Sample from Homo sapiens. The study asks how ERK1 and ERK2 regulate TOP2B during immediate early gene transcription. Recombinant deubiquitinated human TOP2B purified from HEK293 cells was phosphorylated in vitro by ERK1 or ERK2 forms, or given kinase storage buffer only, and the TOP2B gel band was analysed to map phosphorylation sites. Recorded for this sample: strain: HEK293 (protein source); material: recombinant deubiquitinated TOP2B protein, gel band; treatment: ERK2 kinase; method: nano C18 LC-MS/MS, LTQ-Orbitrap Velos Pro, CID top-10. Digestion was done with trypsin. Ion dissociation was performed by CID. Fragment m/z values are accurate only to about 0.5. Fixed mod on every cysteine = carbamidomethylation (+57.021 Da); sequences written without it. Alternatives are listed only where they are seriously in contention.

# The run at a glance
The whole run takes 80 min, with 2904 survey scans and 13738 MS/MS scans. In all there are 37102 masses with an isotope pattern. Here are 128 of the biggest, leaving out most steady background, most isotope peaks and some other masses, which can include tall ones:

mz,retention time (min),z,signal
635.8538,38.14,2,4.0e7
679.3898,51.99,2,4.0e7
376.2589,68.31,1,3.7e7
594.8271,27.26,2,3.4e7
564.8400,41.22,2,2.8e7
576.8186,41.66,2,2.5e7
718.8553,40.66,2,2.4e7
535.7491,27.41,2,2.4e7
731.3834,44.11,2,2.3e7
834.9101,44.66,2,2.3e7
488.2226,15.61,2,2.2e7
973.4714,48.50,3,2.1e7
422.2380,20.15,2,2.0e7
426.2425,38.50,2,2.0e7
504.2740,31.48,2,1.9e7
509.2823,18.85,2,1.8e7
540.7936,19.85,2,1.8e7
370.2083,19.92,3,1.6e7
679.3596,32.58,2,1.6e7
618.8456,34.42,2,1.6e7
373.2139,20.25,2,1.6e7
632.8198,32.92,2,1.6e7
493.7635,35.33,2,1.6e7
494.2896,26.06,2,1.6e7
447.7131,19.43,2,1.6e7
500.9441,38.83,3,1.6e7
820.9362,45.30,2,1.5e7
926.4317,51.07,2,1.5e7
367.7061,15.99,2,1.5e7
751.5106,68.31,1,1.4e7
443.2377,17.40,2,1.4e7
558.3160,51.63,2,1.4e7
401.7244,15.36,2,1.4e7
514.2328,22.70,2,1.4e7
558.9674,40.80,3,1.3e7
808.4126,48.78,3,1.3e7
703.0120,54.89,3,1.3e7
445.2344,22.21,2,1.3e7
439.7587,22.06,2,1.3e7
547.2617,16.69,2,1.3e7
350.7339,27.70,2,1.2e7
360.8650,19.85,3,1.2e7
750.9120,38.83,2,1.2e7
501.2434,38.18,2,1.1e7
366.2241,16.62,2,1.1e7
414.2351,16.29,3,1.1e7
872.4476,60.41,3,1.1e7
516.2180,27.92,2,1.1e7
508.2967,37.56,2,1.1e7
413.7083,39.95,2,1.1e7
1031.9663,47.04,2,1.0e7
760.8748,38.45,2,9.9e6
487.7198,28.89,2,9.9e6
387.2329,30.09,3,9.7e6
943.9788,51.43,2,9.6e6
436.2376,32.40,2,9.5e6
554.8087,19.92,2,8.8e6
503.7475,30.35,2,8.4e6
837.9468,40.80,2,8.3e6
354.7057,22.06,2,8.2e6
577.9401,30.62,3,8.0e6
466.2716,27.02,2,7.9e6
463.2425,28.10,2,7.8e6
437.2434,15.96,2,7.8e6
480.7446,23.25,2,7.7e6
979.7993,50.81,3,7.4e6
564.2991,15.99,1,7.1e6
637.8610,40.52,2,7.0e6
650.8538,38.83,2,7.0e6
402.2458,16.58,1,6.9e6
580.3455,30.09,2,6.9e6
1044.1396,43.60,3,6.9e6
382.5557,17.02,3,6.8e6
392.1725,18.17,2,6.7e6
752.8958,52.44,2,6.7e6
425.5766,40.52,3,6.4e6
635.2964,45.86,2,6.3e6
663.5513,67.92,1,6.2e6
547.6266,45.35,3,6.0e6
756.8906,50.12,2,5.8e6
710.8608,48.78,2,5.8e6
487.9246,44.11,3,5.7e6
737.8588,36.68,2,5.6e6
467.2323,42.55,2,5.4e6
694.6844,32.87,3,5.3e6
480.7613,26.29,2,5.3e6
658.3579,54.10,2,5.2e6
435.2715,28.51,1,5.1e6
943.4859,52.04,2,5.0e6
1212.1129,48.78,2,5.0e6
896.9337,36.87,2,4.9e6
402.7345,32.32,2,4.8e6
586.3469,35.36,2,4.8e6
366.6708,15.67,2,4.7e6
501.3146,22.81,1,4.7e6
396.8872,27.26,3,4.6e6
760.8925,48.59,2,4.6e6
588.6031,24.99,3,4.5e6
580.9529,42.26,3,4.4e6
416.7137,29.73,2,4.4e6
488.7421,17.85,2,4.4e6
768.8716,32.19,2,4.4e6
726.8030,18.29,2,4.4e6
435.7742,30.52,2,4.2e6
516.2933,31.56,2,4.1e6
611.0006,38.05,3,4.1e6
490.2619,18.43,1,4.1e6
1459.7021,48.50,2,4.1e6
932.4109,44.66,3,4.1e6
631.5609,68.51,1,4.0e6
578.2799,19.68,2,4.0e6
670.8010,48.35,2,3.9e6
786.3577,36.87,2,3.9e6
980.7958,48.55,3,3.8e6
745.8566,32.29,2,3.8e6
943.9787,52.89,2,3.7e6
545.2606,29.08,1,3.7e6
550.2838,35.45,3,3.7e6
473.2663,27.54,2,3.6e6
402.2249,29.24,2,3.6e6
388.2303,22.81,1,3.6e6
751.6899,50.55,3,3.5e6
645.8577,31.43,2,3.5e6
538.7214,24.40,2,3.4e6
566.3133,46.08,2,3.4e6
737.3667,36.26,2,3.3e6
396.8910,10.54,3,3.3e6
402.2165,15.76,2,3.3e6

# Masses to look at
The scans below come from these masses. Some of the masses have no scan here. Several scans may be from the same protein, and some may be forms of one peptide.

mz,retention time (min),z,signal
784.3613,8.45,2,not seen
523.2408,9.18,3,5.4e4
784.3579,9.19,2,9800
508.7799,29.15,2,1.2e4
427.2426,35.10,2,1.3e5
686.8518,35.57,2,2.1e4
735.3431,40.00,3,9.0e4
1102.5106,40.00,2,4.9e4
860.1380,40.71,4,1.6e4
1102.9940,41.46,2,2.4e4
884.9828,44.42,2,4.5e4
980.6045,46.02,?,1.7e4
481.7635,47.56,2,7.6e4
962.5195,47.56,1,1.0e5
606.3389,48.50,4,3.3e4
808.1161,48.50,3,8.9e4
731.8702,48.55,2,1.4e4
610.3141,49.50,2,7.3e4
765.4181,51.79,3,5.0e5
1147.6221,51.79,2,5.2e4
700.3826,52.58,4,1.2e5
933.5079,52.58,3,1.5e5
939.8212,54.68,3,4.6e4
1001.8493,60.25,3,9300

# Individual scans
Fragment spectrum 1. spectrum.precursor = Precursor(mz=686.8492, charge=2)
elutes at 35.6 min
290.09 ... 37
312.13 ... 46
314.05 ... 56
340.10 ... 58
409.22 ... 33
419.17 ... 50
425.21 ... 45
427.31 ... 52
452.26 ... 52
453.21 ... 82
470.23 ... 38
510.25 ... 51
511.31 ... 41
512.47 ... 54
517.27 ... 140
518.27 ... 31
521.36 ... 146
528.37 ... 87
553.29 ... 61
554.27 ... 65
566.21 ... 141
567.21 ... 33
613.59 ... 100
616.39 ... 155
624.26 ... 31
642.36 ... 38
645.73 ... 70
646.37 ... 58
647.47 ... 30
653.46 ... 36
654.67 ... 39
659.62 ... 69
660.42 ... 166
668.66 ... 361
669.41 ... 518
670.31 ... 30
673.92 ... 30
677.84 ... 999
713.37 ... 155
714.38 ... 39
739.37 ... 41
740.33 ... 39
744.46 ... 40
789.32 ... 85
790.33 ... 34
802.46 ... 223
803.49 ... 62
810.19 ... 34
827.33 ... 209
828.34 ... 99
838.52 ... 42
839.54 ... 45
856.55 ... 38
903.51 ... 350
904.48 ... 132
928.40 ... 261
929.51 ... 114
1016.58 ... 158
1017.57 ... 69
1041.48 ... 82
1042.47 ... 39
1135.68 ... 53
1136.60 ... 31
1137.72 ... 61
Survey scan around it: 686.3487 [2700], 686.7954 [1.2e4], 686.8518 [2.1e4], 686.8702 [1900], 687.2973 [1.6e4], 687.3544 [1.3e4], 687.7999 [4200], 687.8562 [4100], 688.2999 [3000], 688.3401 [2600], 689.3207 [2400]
Potential peptides: {"GGNGALTWVNNAAK": 0.90}
From: a variant or close relative of DNA topoisomerase 2-beta (TOP2B, Q02880)
Ion assignments: [(517.27, "y5"), (616.39, "y6 +V"), (802.46, "y7 +W"), (903.51, "y8 +T"), (1016.58, "y9 +L"), (470.23, "b6"), (856.55, "b9 +TWV"), (340.10, "b5-NH3"), (453.21, "b6-NH3"), (553.29, "b7-H2O"), (554.27, "b7-NH3"), (739.37, "b8-H2O"), (838.52, "b9-H2O"), (677.84, "parent-H2O²⁺"), (518.27, "y5 isotope"), (803.49, "y7 isotope"), (904.48, "y8 isotope"), (1017.57, "y9 isotope")]

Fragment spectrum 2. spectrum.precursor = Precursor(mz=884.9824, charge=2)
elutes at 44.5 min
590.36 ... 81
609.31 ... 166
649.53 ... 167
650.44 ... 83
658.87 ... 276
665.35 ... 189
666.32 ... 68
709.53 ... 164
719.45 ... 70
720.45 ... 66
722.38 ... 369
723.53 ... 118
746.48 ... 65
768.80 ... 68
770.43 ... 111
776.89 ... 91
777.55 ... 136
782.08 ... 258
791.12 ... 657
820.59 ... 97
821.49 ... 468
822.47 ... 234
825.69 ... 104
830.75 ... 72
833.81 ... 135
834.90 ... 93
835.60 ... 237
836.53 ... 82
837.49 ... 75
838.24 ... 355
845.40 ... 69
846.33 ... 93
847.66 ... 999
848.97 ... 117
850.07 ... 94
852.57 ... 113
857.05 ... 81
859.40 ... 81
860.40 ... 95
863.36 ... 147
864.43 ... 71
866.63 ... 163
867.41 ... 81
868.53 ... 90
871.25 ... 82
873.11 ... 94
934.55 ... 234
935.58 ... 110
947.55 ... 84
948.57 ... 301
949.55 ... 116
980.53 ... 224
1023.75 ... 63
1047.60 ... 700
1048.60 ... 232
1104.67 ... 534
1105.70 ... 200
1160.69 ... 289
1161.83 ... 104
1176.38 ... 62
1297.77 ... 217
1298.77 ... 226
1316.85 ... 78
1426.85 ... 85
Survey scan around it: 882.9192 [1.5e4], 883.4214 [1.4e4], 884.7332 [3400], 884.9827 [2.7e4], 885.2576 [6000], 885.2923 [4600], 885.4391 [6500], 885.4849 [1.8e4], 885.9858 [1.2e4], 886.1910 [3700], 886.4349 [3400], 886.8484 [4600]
Potential peptides: {"TQLEHILLRPDTYIG": 0.99}
From: DNA topoisomerase 2-beta (TOP2B, Q02880) (or a close relative)
Ion assignments: [(665.35, "y6"), (821.49, "y7 +R"), (934.55, "y8 +L"), (1047.60, "y9 +L"), (1160.69, "y10 +I"), (1297.77, "y11 +H"), (649.53, "y11²⁺"), (1426.85, "y12 +E"), (770.43, "y13²⁺ +L"), (609.31, "b5"), (722.38, "b6 +I"), (835.60, "b7 +L"), (948.57, "b8 +L"), (1104.67, "b9 +R"), (1316.85, "b11 +PD"), (791.12, "b13²⁺ +TY"), (847.66, "b14²⁺ +I"), (1298.77, "b11-H2O"), (666.32, "y6 isotope"), (723.53, "b6 isotope"), (822.47, "y7 isotope"), (836.53, "b7 isotope"), (935.58, "y8 isotope"), (949.55, "b8 isotope"), (1048.60, "y9 isotope"), (1105.70, "b9 isotope"), (1161.83, "y10 isotope")]

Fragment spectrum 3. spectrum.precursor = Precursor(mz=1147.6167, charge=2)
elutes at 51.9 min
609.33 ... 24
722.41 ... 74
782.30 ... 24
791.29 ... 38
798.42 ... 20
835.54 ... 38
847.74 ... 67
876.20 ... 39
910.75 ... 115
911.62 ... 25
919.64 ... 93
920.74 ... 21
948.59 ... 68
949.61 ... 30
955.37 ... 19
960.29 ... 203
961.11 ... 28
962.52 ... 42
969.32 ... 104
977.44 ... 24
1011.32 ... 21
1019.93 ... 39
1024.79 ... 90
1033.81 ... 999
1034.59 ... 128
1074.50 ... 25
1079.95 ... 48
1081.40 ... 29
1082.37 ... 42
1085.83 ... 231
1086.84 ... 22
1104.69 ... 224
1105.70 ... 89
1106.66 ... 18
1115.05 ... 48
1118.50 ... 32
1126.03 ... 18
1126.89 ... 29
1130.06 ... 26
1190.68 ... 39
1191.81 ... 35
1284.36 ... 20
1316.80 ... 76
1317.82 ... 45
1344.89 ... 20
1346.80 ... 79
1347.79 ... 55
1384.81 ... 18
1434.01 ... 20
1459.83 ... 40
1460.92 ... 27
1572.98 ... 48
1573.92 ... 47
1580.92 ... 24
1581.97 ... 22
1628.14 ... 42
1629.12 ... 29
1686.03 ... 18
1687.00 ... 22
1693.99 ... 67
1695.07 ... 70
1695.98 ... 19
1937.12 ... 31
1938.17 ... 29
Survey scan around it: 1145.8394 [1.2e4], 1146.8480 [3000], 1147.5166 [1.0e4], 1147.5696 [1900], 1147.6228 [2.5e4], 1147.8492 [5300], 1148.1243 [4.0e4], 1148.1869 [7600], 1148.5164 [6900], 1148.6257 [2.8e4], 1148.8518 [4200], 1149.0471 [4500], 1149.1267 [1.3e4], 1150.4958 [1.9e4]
Compared with scan 2, the neutral mass is about 525.27 Da heavier. The peaks in common include scan 2's b5, b6, b7, b8, b9 and b11. Moved by the same mass: that scan's y6 to 1190.68 (y11 here), y7 to 1346.80 (y12 here), y8 to 1459.83 (y13 here), y9 to 1572.98 (y14 here), y10 to 1686.03 (y15 here).
Potential peptides: {"TQLEHILLRPDTYIGSVEPL": 0.99}
From: DNA topoisomerase 2-beta (TOP2B, Q02880)
Ion assignments: [(1190.68, "y11"), (1346.80, "y12 +R"), (1459.83, "y13 +L"), (1572.98, "y14 +L"), (1686.03, "y15 +I"), (609.33, "b5"), (722.41, "b6 +I"), (835.54, "b7 +L"), (948.59, "b8 +L"), (1104.69, "b9 +R"), (1316.80, "b11 +PD"), (1580.92, "b13 +TY"), (1693.99, "b14 +I"), (919.64, "b16²⁺ +GS"), (1937.12, "b17 +V"), (969.32, "b17²⁺"), (910.75, "b16-H2O²⁺"), (960.29, "b17-H2O²⁺"), (949.61, "b8 isotope"), (1105.70, "b9 isotope"), (1191.81, "y11 isotope"), (1317.82, "b11 isotope"), (1347.79, "y12 isotope"), (1460.92, "y13 isotope"), (1573.92, "y14 isotope"), (1581.97, "b13 isotope"), (1687.00, "y15 isotope"), (1695.07, "b14 isotope"), (1938.17, "b17 isotope")]

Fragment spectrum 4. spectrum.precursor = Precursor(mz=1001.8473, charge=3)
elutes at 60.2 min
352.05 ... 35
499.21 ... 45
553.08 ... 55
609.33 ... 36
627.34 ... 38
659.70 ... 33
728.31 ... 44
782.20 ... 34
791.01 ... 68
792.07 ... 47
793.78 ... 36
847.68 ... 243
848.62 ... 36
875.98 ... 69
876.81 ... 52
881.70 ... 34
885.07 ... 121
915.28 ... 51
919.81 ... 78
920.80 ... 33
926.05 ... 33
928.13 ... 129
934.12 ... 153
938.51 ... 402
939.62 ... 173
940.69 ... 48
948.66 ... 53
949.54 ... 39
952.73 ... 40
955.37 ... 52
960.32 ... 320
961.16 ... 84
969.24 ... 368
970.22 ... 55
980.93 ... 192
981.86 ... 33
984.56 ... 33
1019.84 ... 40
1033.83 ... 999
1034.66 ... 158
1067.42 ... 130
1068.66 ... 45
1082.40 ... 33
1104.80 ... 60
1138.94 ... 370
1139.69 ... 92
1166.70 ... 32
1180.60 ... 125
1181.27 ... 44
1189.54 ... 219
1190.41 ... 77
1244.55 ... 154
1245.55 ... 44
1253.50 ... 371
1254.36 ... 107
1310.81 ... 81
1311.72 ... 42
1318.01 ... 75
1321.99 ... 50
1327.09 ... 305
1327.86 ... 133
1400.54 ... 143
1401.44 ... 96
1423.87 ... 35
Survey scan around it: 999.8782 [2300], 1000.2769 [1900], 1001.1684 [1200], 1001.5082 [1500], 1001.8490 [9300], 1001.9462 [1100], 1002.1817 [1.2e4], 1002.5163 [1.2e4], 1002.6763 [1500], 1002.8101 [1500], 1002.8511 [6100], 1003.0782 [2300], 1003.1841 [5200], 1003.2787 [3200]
Against scan 3, this peptide measures about 709.30 Da heavier. The peaks in common include that scan's b5, b8, b9 and b17²⁺.
Potential peptides: {"TQLEHILLRPDTYIGSVEPLTQFM[Oxidation]W": 0.98}
From: DNA topoisomerase 2-beta (TOP2B, Q02880)
Ion assignments: [(352.05, "y2 +M[Oxidation]W"), (499.21, "y3 +F"), (627.34, "y4 +Q"), (728.31, "y5 +T"), (938.51, "y7 +PL"), (1067.42, "y8 +E"), (1166.70, "y9 +V"), (1253.50, "y10 +S"), (1310.81, "y11 +G"), (1423.87, "y12 +I"), (609.33, "b5"), (948.66, "b8 +ILL"), (1104.80, "b9 +R"), (553.08, "b9²⁺"), (791.01, "b13²⁺"), (847.68, "b14²⁺ +I"), (875.98, "b15²⁺ +G"), (969.24, "b17²⁺ +SV"), (1033.83, "b18²⁺ +E"), (1138.94, "b20²⁺ +PL"), (1327.09, "b23²⁺ +TQF"), (885.07, "b23³⁺"), (1400.54, "b24²⁺ +M[Oxidation]"), (934.12, "b24³⁺"), (960.32, "b17-H2O²⁺"), (1180.60, "b21-NH3²⁺ or b21-H2O²⁺"), (1244.55, "b22-H2O²⁺ or b22-NH3²⁺"), (939.62, "y7 isotope"), (949.54, "b8 isotope"), (1254.36, "y10 isotope"), (1311.72, "y11 isotope")]

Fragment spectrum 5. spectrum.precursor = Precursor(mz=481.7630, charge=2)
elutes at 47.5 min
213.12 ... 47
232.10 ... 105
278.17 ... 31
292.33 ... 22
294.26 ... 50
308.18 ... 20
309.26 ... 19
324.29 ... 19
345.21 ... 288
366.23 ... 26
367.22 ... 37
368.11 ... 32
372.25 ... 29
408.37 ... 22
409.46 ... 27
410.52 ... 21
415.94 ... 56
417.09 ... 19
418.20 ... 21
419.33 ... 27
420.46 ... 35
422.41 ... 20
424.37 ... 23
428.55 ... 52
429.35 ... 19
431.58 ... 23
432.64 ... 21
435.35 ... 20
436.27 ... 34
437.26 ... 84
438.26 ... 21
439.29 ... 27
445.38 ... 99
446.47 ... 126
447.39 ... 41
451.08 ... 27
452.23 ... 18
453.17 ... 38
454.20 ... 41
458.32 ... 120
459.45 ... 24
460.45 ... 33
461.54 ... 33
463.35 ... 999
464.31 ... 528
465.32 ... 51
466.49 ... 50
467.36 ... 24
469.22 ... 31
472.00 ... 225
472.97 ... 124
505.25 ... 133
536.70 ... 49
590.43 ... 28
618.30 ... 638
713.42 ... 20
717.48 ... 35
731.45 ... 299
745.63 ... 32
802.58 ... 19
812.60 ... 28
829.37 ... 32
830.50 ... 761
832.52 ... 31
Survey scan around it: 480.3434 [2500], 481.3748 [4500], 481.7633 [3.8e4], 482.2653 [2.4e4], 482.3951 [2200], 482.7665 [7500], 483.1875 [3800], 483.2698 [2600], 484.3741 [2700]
Potential peptides: {"IFDEILVN": 0.95}
From: DNA topoisomerase 2-beta (TOP2B, Q02880) (or a close relative)
Ion assignments: [(232.10, "y2 +VN"), (345.21, "y3 +L"), (458.32, "y4 +I"), (505.25, "b4"), (618.30, "b5 +I"), (731.45, "b6 +L"), (830.50, "b7 +V"), (832.52, "y7-NH3"), (713.42, "b6-H2O"), (459.45, "y4 isotope")]

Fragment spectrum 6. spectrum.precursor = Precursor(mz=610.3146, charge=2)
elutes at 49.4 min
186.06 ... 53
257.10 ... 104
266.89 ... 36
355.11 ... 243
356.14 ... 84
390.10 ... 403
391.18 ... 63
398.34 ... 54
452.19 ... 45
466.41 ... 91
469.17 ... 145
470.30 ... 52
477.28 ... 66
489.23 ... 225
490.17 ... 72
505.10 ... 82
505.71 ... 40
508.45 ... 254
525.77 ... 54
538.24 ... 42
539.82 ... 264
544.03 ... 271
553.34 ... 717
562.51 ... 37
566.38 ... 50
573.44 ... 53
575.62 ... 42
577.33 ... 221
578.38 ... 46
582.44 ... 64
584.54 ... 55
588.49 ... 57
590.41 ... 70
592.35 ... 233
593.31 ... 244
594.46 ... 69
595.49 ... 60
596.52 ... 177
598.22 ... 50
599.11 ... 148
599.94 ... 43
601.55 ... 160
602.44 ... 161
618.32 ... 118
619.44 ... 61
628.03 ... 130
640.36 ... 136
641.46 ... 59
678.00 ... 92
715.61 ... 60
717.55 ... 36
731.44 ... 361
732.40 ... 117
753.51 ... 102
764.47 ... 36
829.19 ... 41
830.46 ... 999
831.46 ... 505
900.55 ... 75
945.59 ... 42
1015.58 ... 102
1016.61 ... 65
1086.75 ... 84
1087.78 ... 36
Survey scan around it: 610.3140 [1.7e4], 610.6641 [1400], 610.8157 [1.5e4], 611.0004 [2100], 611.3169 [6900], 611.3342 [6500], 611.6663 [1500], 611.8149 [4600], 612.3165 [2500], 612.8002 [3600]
Against scan 5, this peptide measures about 257.10 Da heavier. The peaks in common include scan 5's b4, b5, b6 and b7. Moved by the same mass: scan 5's y2 to 489.23 (y5 here), y3 to 602.44 (y6 here).
Potential peptides: {"IFDEILVNAAD": 0.99}
From: DNA topoisomerase 2-beta (TOP2B, Q02880) (or a close relative)
Ion assignments: [(390.10, "y4"), (489.23, "y5 +V"), (602.44, "y6 +L"), (505.10, "b4"), (618.32, "b5 +I"), (731.44, "b6 +L"), (830.46, "b7 +V"), (1015.58, "b9 +NA"), (477.28, "a4"), (590.41, "a5"), (601.55, "parent-H2O²⁺"), (391.18, "y4 isotope"), (490.17, "y5 isotope"), (619.44, "b5 isotope"), (732.40, "b6 isotope"), (831.46, "b7 isotope"), (1016.61, "b9 isotope")]

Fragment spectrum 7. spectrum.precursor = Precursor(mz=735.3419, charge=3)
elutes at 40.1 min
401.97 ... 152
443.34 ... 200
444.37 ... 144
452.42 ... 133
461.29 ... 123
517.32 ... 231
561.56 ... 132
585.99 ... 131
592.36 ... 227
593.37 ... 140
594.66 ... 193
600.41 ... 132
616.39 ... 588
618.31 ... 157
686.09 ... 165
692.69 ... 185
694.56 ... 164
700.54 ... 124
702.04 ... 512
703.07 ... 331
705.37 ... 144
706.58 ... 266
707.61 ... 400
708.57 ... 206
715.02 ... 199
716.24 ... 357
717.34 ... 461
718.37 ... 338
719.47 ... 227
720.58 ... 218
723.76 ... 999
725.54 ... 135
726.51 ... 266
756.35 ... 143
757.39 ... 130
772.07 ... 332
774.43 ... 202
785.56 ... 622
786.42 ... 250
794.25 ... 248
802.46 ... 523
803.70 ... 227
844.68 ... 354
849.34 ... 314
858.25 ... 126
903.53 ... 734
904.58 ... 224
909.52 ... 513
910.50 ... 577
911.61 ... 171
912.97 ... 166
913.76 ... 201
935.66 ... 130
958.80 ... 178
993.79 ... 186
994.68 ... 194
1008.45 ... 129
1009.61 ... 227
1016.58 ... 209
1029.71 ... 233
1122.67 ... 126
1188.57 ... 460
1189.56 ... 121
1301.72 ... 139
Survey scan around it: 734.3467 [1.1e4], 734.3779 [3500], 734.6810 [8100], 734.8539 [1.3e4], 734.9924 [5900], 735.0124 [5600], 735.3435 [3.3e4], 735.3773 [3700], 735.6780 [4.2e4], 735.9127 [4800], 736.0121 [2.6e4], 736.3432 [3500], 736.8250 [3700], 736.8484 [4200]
Against scan 1, the neutral mass is about 831.32 Da heavier. The peaks in common include that scan's y5, y6, y7, y8 and y9. Shifted by that mass: that scan's b6 to 1301.72 (b17 here).
Potential peptides: {"SGGCGAGAGVGGGN[Deamidated]GALTWVNNAAK": 0.85}
From: a variant or close relative of DNA topoisomerase 2-beta (TOP2B, Q02880)
Ion assignments: [(517.32, "y5"), (616.39, "y6 +V"), (802.46, "y7 +W"), (401.97, "y7²⁺"), (903.53, "y8 +T"), (452.42, "y8²⁺"), (1016.58, "y9 +L"), (716.24, "y15²⁺"), (858.25, "y19²⁺"), (618.31, "b8"), (774.43, "b10 +GV"), (1188.57, "b16"), (1301.72, "b17 +L"), (702.04, "b18²⁺ +T"), (844.68, "b20²⁺ +WV"), (958.80, "b22²⁺ +NN"), (1029.71, "b24²⁺ +AA"), (756.35, "b10-H2O"), (585.99, "b16-H2O²⁺"), (904.58, "y8 isotope"), (1189.56, "b16 isotope")]

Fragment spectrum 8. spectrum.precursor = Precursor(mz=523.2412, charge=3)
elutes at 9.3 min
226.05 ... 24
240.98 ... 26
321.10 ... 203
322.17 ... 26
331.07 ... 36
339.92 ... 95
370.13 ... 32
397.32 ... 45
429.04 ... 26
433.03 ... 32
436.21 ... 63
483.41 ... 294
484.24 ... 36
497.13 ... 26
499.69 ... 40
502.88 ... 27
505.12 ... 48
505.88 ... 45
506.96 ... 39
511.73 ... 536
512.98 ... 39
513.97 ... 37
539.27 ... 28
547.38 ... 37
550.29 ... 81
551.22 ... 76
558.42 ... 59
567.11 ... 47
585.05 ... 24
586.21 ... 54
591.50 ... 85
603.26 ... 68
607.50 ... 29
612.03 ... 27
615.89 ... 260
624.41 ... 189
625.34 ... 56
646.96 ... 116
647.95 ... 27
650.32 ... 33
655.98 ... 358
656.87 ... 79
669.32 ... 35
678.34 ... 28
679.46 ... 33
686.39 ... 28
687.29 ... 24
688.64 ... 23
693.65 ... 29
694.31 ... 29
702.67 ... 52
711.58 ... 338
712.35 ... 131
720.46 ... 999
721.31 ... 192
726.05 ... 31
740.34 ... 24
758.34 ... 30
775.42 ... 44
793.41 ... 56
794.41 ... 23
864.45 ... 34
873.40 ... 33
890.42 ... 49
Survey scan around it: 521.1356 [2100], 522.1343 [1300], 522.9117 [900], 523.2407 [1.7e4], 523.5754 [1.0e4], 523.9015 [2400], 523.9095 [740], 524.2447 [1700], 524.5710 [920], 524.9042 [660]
Potential peptides: {"KEESETAN[Deamidated]KNDSSK": 0.95, "KEESETANKN[Deamidated]DSSK": 0.05}
From: DNA topoisomerase 2-beta (TOP2B, Q02880)
Ion assignments, taking the likeliest candidate: [(321.10, "y3 +SSK"), (436.21, "y4 +D"), (550.29, "y5 +N"), (678.34, "y6 +K"), (339.92, "y6²⁺"), (793.41, "y7 +N[Deamidated]"), (397.32, "y7²⁺"), (864.45, "y8 +A"), (483.41, "y9²⁺ +T"), (591.50, "y11²⁺ +SE"), (655.98, "y12²⁺ +E"), (720.46, "y13²⁺ +E"), (603.26, "b5"), (775.42, "b7 +TA"), (890.42, "b8 +N[Deamidated]"), (624.41, "b11²⁺ +KND"), (711.58, "b13²⁺ +SS"), (646.96, "y12-H2O²⁺"), (586.21, "b5-NH3"), (794.41, "y7 isotope")]

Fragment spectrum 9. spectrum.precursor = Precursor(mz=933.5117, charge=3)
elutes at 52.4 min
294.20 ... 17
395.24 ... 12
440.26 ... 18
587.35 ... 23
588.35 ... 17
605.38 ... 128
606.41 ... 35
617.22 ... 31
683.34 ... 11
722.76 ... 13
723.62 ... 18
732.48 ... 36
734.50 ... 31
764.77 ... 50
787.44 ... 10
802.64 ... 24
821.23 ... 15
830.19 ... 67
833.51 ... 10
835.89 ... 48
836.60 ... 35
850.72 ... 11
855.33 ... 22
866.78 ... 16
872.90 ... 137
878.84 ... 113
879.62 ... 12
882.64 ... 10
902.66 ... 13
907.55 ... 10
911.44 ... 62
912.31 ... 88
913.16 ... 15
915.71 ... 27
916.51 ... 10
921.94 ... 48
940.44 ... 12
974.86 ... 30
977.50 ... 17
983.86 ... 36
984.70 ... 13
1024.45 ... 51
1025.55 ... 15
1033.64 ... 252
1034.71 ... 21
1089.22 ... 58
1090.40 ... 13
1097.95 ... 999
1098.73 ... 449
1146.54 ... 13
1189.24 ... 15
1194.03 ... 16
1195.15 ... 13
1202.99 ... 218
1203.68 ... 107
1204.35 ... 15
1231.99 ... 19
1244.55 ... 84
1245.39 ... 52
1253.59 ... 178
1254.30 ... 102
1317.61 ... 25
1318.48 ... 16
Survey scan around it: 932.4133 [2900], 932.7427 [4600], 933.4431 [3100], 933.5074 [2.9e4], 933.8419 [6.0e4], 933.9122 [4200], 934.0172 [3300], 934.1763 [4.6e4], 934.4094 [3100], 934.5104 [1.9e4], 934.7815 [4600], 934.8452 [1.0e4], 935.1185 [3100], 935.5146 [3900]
Potential peptides: {"KTQLEHILLRPDTYIGSVEPLTQF": 0.99}
From: DNA topoisomerase 2-beta (TOP2B, Q02880)
Ion assignments: [(605.38, "y5"), (734.50, "y6 +E"), (1253.59, "y11"), (617.22, "b10²⁺"), (855.33, "b14²⁺"), (911.44, "b15²⁺ +I"), (983.86, "b17²⁺ +GS"), (1097.95, "b19²⁺ +VE"), (1202.99, "b21²⁺ +PL"), (1317.61, "b23²⁺ +TQ"), (878.84, "b23³⁺"), (587.35, "y5-H2O"), (872.90, "b23-H2O³⁺ or b23-NH3³⁺"), (1244.55, "b22-H2O²⁺ or b22-NH3²⁺"), (606.41, "y5 isotope")]

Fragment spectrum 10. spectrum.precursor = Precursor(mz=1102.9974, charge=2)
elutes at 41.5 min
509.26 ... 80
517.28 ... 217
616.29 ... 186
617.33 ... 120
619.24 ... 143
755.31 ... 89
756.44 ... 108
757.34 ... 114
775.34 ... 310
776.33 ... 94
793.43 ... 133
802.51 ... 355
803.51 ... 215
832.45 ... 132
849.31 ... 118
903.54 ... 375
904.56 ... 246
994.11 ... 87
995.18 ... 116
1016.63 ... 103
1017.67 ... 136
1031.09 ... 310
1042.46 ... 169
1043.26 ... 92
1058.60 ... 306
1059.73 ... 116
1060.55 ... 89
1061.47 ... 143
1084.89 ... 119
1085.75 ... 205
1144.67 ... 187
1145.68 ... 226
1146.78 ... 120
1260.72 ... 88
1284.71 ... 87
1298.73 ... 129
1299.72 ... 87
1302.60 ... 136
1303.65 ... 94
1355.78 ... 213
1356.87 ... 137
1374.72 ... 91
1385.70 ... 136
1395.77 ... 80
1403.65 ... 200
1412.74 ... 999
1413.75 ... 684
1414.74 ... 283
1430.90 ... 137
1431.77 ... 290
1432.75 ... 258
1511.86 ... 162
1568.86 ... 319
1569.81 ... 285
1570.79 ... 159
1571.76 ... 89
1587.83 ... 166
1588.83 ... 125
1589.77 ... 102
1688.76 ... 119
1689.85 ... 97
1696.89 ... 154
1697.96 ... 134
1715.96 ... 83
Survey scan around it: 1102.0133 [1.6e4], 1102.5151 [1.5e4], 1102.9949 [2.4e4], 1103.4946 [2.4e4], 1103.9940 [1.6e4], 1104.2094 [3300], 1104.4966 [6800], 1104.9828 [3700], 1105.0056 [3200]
Potential peptides: {"SGGCGAGAGVGGGN[Deamidated]GALTWVNN[Deamidated]AAK": 0.50, "SGGCGAGAGVGGGN[Deamidated]GALTWVN[Deamidated]NAAK": 0.45}
From: a variant or close relative of DNA topoisomerase 2-beta (TOP2B, Q02880)
Ion assignments, taking the likeliest candidate: [(803.51, "y7"), (904.56, "y8 +T"), (1017.67, "y9 +L"), (1145.68, "y11 +GA"), (1260.72, "y12 +N[Deamidated]"), (1374.72, "y14 +GG"), (1431.77, "y15 +G"), (1587.83, "y17 +GV"), (1715.96, "y19 +GA"), (1031.09, "y23²⁺"), (756.44, "b10-H2O"), (1042.46, "b14-H2O"), (1385.70, "b18-NH3"), (1146.78, "y11 isotope"), (1432.75, "y15 isotope")]

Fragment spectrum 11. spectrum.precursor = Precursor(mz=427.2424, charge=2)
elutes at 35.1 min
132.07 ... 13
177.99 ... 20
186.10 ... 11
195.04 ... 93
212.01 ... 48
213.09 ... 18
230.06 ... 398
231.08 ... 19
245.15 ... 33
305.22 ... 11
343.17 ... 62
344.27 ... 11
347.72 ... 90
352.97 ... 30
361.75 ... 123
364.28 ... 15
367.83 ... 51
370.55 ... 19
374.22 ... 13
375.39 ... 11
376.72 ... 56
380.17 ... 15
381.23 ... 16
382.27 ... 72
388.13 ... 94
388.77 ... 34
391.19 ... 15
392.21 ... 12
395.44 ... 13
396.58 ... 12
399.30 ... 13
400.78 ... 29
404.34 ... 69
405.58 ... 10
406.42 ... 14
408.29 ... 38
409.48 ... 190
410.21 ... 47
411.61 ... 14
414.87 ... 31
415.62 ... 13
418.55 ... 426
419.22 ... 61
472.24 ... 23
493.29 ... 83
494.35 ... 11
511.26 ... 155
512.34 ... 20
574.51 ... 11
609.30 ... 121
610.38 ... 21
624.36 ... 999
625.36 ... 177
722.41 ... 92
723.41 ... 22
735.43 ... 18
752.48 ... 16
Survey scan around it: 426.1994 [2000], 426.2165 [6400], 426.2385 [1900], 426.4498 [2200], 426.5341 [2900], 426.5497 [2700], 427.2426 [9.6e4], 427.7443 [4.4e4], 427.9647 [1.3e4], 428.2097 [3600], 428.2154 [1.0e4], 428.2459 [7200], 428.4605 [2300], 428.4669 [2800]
Relative to scan 2, this peptide measures about 915.48 Da lighter. The peaks in common include scan 2's b5 and b6. Shifted by that mass: scan 2's y10 to 245.15 (y2 here), y11 to 382.27 (y3 here), y12 to 511.26 (y4 here).
Potential peptides: {"TQLEHIL": 0.99}
From: DNA topoisomerase 2-beta (TOP2B, Q02880) (or a close relative)
Ion assignments: [(245.15, "y2 +IL"), (382.27, "y3 +H"), (511.26, "y4 +E"), (624.36, "y5 +L"), (376.72, "y6²⁺ +Q"), (230.06, "b2 +TQ"), (343.17, "b3 +L"), (472.24, "b4 +E"), (609.30, "b5 +H"), (722.41, "b6 +I"), (361.75, "b6²⁺"), (493.29, "y4-H2O"), (212.01, "b2-H2O"), (418.55, "parent-H2O²⁺"), (494.35, "y4-H2O isotope"), (512.34, "y4 isotope"), (610.38, "b5 isotope"), (625.36, "y5 isotope"), (723.41, "b6 isotope")]

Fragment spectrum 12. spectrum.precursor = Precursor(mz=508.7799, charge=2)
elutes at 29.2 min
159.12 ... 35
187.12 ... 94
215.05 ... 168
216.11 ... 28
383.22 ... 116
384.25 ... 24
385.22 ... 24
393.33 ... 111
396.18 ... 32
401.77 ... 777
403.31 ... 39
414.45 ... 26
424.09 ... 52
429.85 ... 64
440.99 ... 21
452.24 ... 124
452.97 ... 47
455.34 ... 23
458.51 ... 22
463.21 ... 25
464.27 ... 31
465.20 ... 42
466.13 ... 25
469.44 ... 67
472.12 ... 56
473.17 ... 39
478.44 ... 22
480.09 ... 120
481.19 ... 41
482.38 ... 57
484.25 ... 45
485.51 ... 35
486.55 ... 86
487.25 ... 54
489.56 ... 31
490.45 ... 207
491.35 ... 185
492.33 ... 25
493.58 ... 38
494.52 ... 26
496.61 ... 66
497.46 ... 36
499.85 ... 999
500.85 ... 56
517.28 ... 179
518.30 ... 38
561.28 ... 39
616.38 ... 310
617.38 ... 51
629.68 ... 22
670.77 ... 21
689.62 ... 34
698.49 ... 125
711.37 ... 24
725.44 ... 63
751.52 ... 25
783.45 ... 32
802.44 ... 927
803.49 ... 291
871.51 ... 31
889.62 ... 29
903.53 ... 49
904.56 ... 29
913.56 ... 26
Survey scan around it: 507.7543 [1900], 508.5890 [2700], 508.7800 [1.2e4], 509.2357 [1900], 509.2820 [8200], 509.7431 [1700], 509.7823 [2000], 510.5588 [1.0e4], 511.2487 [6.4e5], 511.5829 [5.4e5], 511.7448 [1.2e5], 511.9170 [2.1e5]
Relative to scan 1, this peptide measures about 356.14 Da lighter. Recurring here: that scan's y5, y6, y7 and y8.
Potential peptides: {"LTWVNNAAK": 0.99}
From: a variant or close relative of DNA topoisomerase 2-beta (TOP2B, Q02880)
Ion assignments: [(403.31, "y4"), (517.28, "y5 +N"), (616.38, "y6 +V"), (802.44, "y7 +W"), (401.77, "y7²⁺"), (903.53, "y8 +T"), (452.24, "y8²⁺"), (215.05, "b2 +LT"), (383.22, "b3-H2O"), (711.37, "b6-NH3"), (187.12, "a2"), (499.85, "parent-H2O²⁺"), (159.12, "immonium W"), (384.25, "b3-H2O isotope"), (518.30, "y5 isotope"), (617.38, "y6 isotope"), (803.49, "y7 isotope"), (904.56, "y8 isotope")]

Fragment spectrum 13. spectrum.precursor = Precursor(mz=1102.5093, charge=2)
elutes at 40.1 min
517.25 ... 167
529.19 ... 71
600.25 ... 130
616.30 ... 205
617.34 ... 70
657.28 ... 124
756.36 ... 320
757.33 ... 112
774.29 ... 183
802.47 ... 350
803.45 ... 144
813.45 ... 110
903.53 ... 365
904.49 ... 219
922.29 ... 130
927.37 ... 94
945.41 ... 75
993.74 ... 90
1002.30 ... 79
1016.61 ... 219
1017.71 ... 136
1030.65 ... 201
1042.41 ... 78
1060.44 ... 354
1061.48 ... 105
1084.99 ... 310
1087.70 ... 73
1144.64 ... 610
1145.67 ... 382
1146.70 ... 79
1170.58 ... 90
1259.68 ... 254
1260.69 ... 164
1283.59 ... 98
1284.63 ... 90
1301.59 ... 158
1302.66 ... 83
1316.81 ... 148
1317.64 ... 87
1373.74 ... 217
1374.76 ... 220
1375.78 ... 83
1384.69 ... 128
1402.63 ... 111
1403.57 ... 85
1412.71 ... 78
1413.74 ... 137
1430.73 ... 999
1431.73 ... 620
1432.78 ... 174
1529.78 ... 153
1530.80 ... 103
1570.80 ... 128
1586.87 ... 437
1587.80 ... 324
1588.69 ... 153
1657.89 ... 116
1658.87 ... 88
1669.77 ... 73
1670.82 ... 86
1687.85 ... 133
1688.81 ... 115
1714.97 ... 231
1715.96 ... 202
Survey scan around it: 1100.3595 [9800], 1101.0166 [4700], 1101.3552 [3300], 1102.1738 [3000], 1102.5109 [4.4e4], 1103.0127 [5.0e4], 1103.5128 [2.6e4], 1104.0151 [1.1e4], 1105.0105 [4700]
Same neutral mass as scan 7, at another charge and at about the same time. Shared peaks include that scan's b10, b17, y5, y6, y7, y8 and y9.
Potential peptides: {"SGGCGAGAGVGGGN[Deamidated]GALTWVNNAAK": 0.99}
From: a variant or close relative of DNA topoisomerase 2-beta (TOP2B, Q02880)
Ion assignments: [(517.25, "y5"), (616.30, "y6 +V"), (802.47, "y7 +W"), (903.53, "y8 +T"), (1016.61, "y9 +L"), (1087.70, "y10 +A"), (1144.64, "y11 +G"), (1259.68, "y12 +N[Deamidated]"), (1316.81, "y13 +G"), (1373.74, "y14 +G"), (1430.73, "y15 +G"), (1529.78, "y16 +V"), (1586.87, "y17 +G"), (1657.89, "y18 +A"), (1714.97, "y19 +G"), (922.29, "y21²⁺ +GA"), (1002.30, "y22²⁺ +C"), (1030.65, "y23²⁺ +G"), (774.29, "b10"), (945.41, "b13 +GGG"), (1060.44, "b14 +N[Deamidated]"), (1301.59, "b17 +GAL"), (1402.63, "b18 +T"), (1687.85, "b20 +WV"), (1412.71, "y15-H2O"), (1413.74, "y15-NH3"), (529.19, "b7-H2O"), (600.25, "b8-H2O"), (657.28, "b9-H2O"), (756.36, "b10-H2O"), (813.45, "b11-H2O"), (927.37, "b13-H2O"), (1042.41, "b14-H2O"), (1170.58, "b16-H2O"), (1283.59, "b17-H2O"), (1384.69, "b18-H2O"), (1570.80, "b19-H2O"), (1669.77, "b20-H2O"), (1670.82, "b20-NH3"), (617.34, "y6 isotope"), (757.33, "b10-H2O isotope"), (803.45, "y7 isotope"), (904.49, "y8 isotope"), (1017.71, "y9 isotope"), (1061.48, "b14 isotope"), (1145.67, "y11 isotope"), (1260.69, "y12 isotope"), (1284.63, "b17-H2O isotope"), (1302.66, "b17 isotope"), (1317.64, "y13 isotope"), (1403.57, "b18 isotope"), (1431.73, "y15 isotope"), (1530.80, "y16 isotope"), (1587.80, "y17 isotope"), (1658.87, "y18 isotope"), (1688.81, "b20 isotope"), (1715.96, "y19 isotope")]

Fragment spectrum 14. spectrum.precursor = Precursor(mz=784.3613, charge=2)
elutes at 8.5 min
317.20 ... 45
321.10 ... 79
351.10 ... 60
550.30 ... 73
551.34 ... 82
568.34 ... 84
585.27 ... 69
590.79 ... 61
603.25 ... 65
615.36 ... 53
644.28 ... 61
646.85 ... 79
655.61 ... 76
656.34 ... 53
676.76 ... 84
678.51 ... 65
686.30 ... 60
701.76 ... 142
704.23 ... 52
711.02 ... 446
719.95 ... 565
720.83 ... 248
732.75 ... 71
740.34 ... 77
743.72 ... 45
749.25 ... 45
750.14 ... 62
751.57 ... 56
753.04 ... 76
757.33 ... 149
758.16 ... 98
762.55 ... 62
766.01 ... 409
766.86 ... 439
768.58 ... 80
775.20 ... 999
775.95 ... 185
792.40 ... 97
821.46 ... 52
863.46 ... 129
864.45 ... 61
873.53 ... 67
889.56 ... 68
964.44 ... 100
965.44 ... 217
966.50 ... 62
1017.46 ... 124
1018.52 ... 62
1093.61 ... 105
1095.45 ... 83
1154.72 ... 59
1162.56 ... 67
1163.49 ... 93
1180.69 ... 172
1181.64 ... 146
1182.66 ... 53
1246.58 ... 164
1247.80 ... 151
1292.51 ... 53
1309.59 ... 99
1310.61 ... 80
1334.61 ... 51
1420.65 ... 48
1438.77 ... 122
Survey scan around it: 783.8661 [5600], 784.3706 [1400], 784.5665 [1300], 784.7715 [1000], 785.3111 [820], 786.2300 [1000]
Potential peptides: {"KEESETANKNDSSK via the M+1 peak": 0.90}
From: DNA topoisomerase 2-beta (TOP2B, Q02880)
Ion assignments: [(321.10, "y3 +SSK"), (550.30, "y5 +ND"), (792.40, "y7 +NK"), (863.46, "y8 +A"), (964.44, "y9 +T"), (1093.61, "y10 +E"), (1180.69, "y11 +S"), (590.79, "y11²⁺"), (1309.59, "y12 +E"), (1438.77, "y13 +E"), (719.95, "y13²⁺"), (603.25, "b5"), (704.23, "b6 +T"), (1017.46, "b9 +ANK"), (1246.58, "b11 +ND"), (1162.56, "y11-H2O"), (1163.49, "y11-NH3"), (1292.51, "y12-NH3"), (585.27, "b5-H2O"), (686.30, "b6-H2O"), (757.33, "b7-H2O"), (711.02, "b13²⁺ or y13-H2O²⁺"), (775.20, "parent-H2O²⁺"), (864.45, "y8 isotope"), (1018.52, "b9 isotope"), (1181.64, "y11 isotope"), (1310.61, "y12 isotope")]

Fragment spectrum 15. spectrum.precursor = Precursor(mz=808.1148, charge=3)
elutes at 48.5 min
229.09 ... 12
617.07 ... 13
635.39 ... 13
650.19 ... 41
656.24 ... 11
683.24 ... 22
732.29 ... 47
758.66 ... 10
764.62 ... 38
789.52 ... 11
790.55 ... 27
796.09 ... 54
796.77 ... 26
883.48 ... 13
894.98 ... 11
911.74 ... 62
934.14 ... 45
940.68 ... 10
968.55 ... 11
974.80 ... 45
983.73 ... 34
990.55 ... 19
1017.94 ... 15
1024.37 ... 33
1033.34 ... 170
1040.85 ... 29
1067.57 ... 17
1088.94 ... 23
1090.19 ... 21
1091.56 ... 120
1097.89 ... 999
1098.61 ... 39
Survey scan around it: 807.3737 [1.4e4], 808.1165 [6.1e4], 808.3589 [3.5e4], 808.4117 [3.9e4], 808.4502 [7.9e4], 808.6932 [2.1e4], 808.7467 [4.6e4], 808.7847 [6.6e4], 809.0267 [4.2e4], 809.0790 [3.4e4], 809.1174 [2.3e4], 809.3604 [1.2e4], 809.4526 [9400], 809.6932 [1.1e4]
Relative to scan 9, the neutral mass is about 376.19 Da lighter. Shared peaks include scan 9's b15²⁺, b17²⁺ and b19²⁺.
Potential peptides: {"KTQLEHILLRPDTYIGSVEPL": 0.85}
From: DNA topoisomerase 2-beta (TOP2B, Q02880)
Ion assignments: [(911.74, "b15²⁺"), (983.73, "b17²⁺ +GS"), (1097.89, "b19²⁺ +VE"), (1033.34, "y18²⁺ or b18²⁺")]

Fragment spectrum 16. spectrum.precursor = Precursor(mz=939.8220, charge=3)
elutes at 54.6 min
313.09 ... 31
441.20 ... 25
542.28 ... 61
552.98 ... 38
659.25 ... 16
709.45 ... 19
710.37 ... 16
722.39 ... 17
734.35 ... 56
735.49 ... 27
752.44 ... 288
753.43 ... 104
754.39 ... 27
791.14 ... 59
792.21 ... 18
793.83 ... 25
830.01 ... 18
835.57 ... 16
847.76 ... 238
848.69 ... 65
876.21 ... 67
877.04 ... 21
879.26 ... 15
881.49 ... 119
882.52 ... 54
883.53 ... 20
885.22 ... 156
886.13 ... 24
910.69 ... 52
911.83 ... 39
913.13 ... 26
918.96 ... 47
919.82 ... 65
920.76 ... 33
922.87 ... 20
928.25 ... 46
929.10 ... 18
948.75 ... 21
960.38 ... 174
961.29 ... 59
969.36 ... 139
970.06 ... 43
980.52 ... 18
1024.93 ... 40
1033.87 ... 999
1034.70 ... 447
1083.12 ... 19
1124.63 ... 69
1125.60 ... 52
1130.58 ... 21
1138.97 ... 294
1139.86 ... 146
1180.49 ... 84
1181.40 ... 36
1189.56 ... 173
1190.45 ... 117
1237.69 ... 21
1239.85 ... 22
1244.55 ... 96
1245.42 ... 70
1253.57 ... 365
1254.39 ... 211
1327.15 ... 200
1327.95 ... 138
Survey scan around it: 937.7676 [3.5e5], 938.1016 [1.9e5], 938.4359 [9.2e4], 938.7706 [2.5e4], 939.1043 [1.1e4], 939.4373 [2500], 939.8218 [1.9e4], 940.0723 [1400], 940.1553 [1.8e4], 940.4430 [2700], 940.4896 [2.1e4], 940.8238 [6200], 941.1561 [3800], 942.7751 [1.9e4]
Against scan 4, this peptide measures about 186.08 Da lighter. Shared peaks include scan 4's b13²⁺, b14²⁺, b15²⁺, b17²⁺, b18²⁺, b20²⁺, b23²⁺ and b23³⁺. Moved by the same mass: scan 4's y3 to 313.09 (y2 here), y4 to 441.20 (y3 here), y5 to 542.28 (y4 here), y7 to 752.44 (y6 here), y8 to 881.49 (y7 here).
Potential peptides: {"TQLEHILLRPDTYIGSVEPLTQFM[Oxidation]": 0.99}
From: DNA topoisomerase 2-beta (TOP2B, Q02880)
Ion assignments: [(313.09, "y2 +FM[Oxidation]"), (441.20, "y3 +Q"), (542.28, "y4 +T"), (752.44, "y6 +PL"), (881.49, "y7 +E"), (980.52, "y8 +V"), (1124.63, "y10 +GS"), (1237.69, "y11 +I"), (835.57, "b7"), (948.75, "b8 +L"), (552.98, "b9²⁺ +R"), (791.14, "b13²⁺"), (847.76, "b14²⁺ +I"), (876.21, "b15²⁺ +G"), (919.82, "b16²⁺ +S"), (969.36, "b17²⁺ +V"), (1033.87, "b18²⁺ +E"), (1138.97, "b20²⁺ +PL"), (1189.56, "b21²⁺ +T"), (1253.57, "b22²⁺ +Q"), (1327.15, "b23²⁺ +F"), (885.22, "b23³⁺"), (734.35, "y6-H2O"), (910.69, "b16-H2O²⁺"), (960.38, "b17-H2O²⁺"), (1180.49, "b21-H2O²⁺"), (753.43, "y6 isotope"), (882.52, "y7 isotope"), (1125.60, "y10 isotope")]

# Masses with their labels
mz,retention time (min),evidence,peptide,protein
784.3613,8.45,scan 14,KEESETANKNDSSK via the M+1 peak,TOP2B
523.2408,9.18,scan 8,KEESETAN[Deamidated]KNDSSK (site uncertain),TOP2B
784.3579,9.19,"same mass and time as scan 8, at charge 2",KEESETAN[Deamidated]KNDSSK (site uncertain),TOP2B
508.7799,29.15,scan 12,LTWVNNAAK,a variant or close relative of TOP2B
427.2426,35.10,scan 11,TQLEHIL,TOP2B (or a close relative)
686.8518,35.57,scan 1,GGNGALTWVNNAAK,a variant or close relative of TOP2B
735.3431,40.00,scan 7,SGGCGAGAGVGGGN[Deamidated]GALTWVNNAAK,a variant or close relative of TOP2B
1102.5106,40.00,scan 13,SGGCGAGAGVGGGN[Deamidated]GALTWVNNAAK,a variant or close relative of TOP2B
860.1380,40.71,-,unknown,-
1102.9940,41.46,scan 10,SGGCGAGAGVGGGN[Deamidated]GALTWVNN[Deamidated]AAK (site uncertain),a variant or close relative of TOP2B
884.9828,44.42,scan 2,TQLEHILLRPDTYIG,TOP2B (or a close relative)
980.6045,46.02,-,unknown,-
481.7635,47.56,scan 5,IFDEILVN,TOP2B (or a close relative)
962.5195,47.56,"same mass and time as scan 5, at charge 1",IFDEILVN,TOP2B (or a close relative)
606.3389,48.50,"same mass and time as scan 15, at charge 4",KTQLEHILLRPDTYIGSVEPL,TOP2B
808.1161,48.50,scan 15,KTQLEHILLRPDTYIGSVEPL,TOP2B
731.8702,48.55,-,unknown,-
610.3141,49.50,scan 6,IFDEILVNAAD,TOP2B (or a close relative)
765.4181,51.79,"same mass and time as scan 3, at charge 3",TQLEHILLRPDTYIGSVEPL,TOP2B
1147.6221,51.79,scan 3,TQLEHILLRPDTYIGSVEPL,TOP2B
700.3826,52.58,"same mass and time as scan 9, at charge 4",KTQLEHILLRPDTYIGSVEPLTQF,TOP2B
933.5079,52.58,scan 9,KTQLEHILLRPDTYIGSVEPLTQF,TOP2B
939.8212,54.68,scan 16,TQLEHILLRPDTYIGSVEPLTQFM[Oxidation],TOP2B
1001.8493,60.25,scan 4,TQLEHILLRPDTYIGSVEPLTQFM[Oxidation]W,TOP2B

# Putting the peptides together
- Scans 1, 2, 3, 4, 5, 6, 7, 8, 9, 10, 11, 12, 13, 14, 15 and 16: 13 peptides of DNA topoisomerase 2-beta (TOP2B, Q02880) or of its close relatives.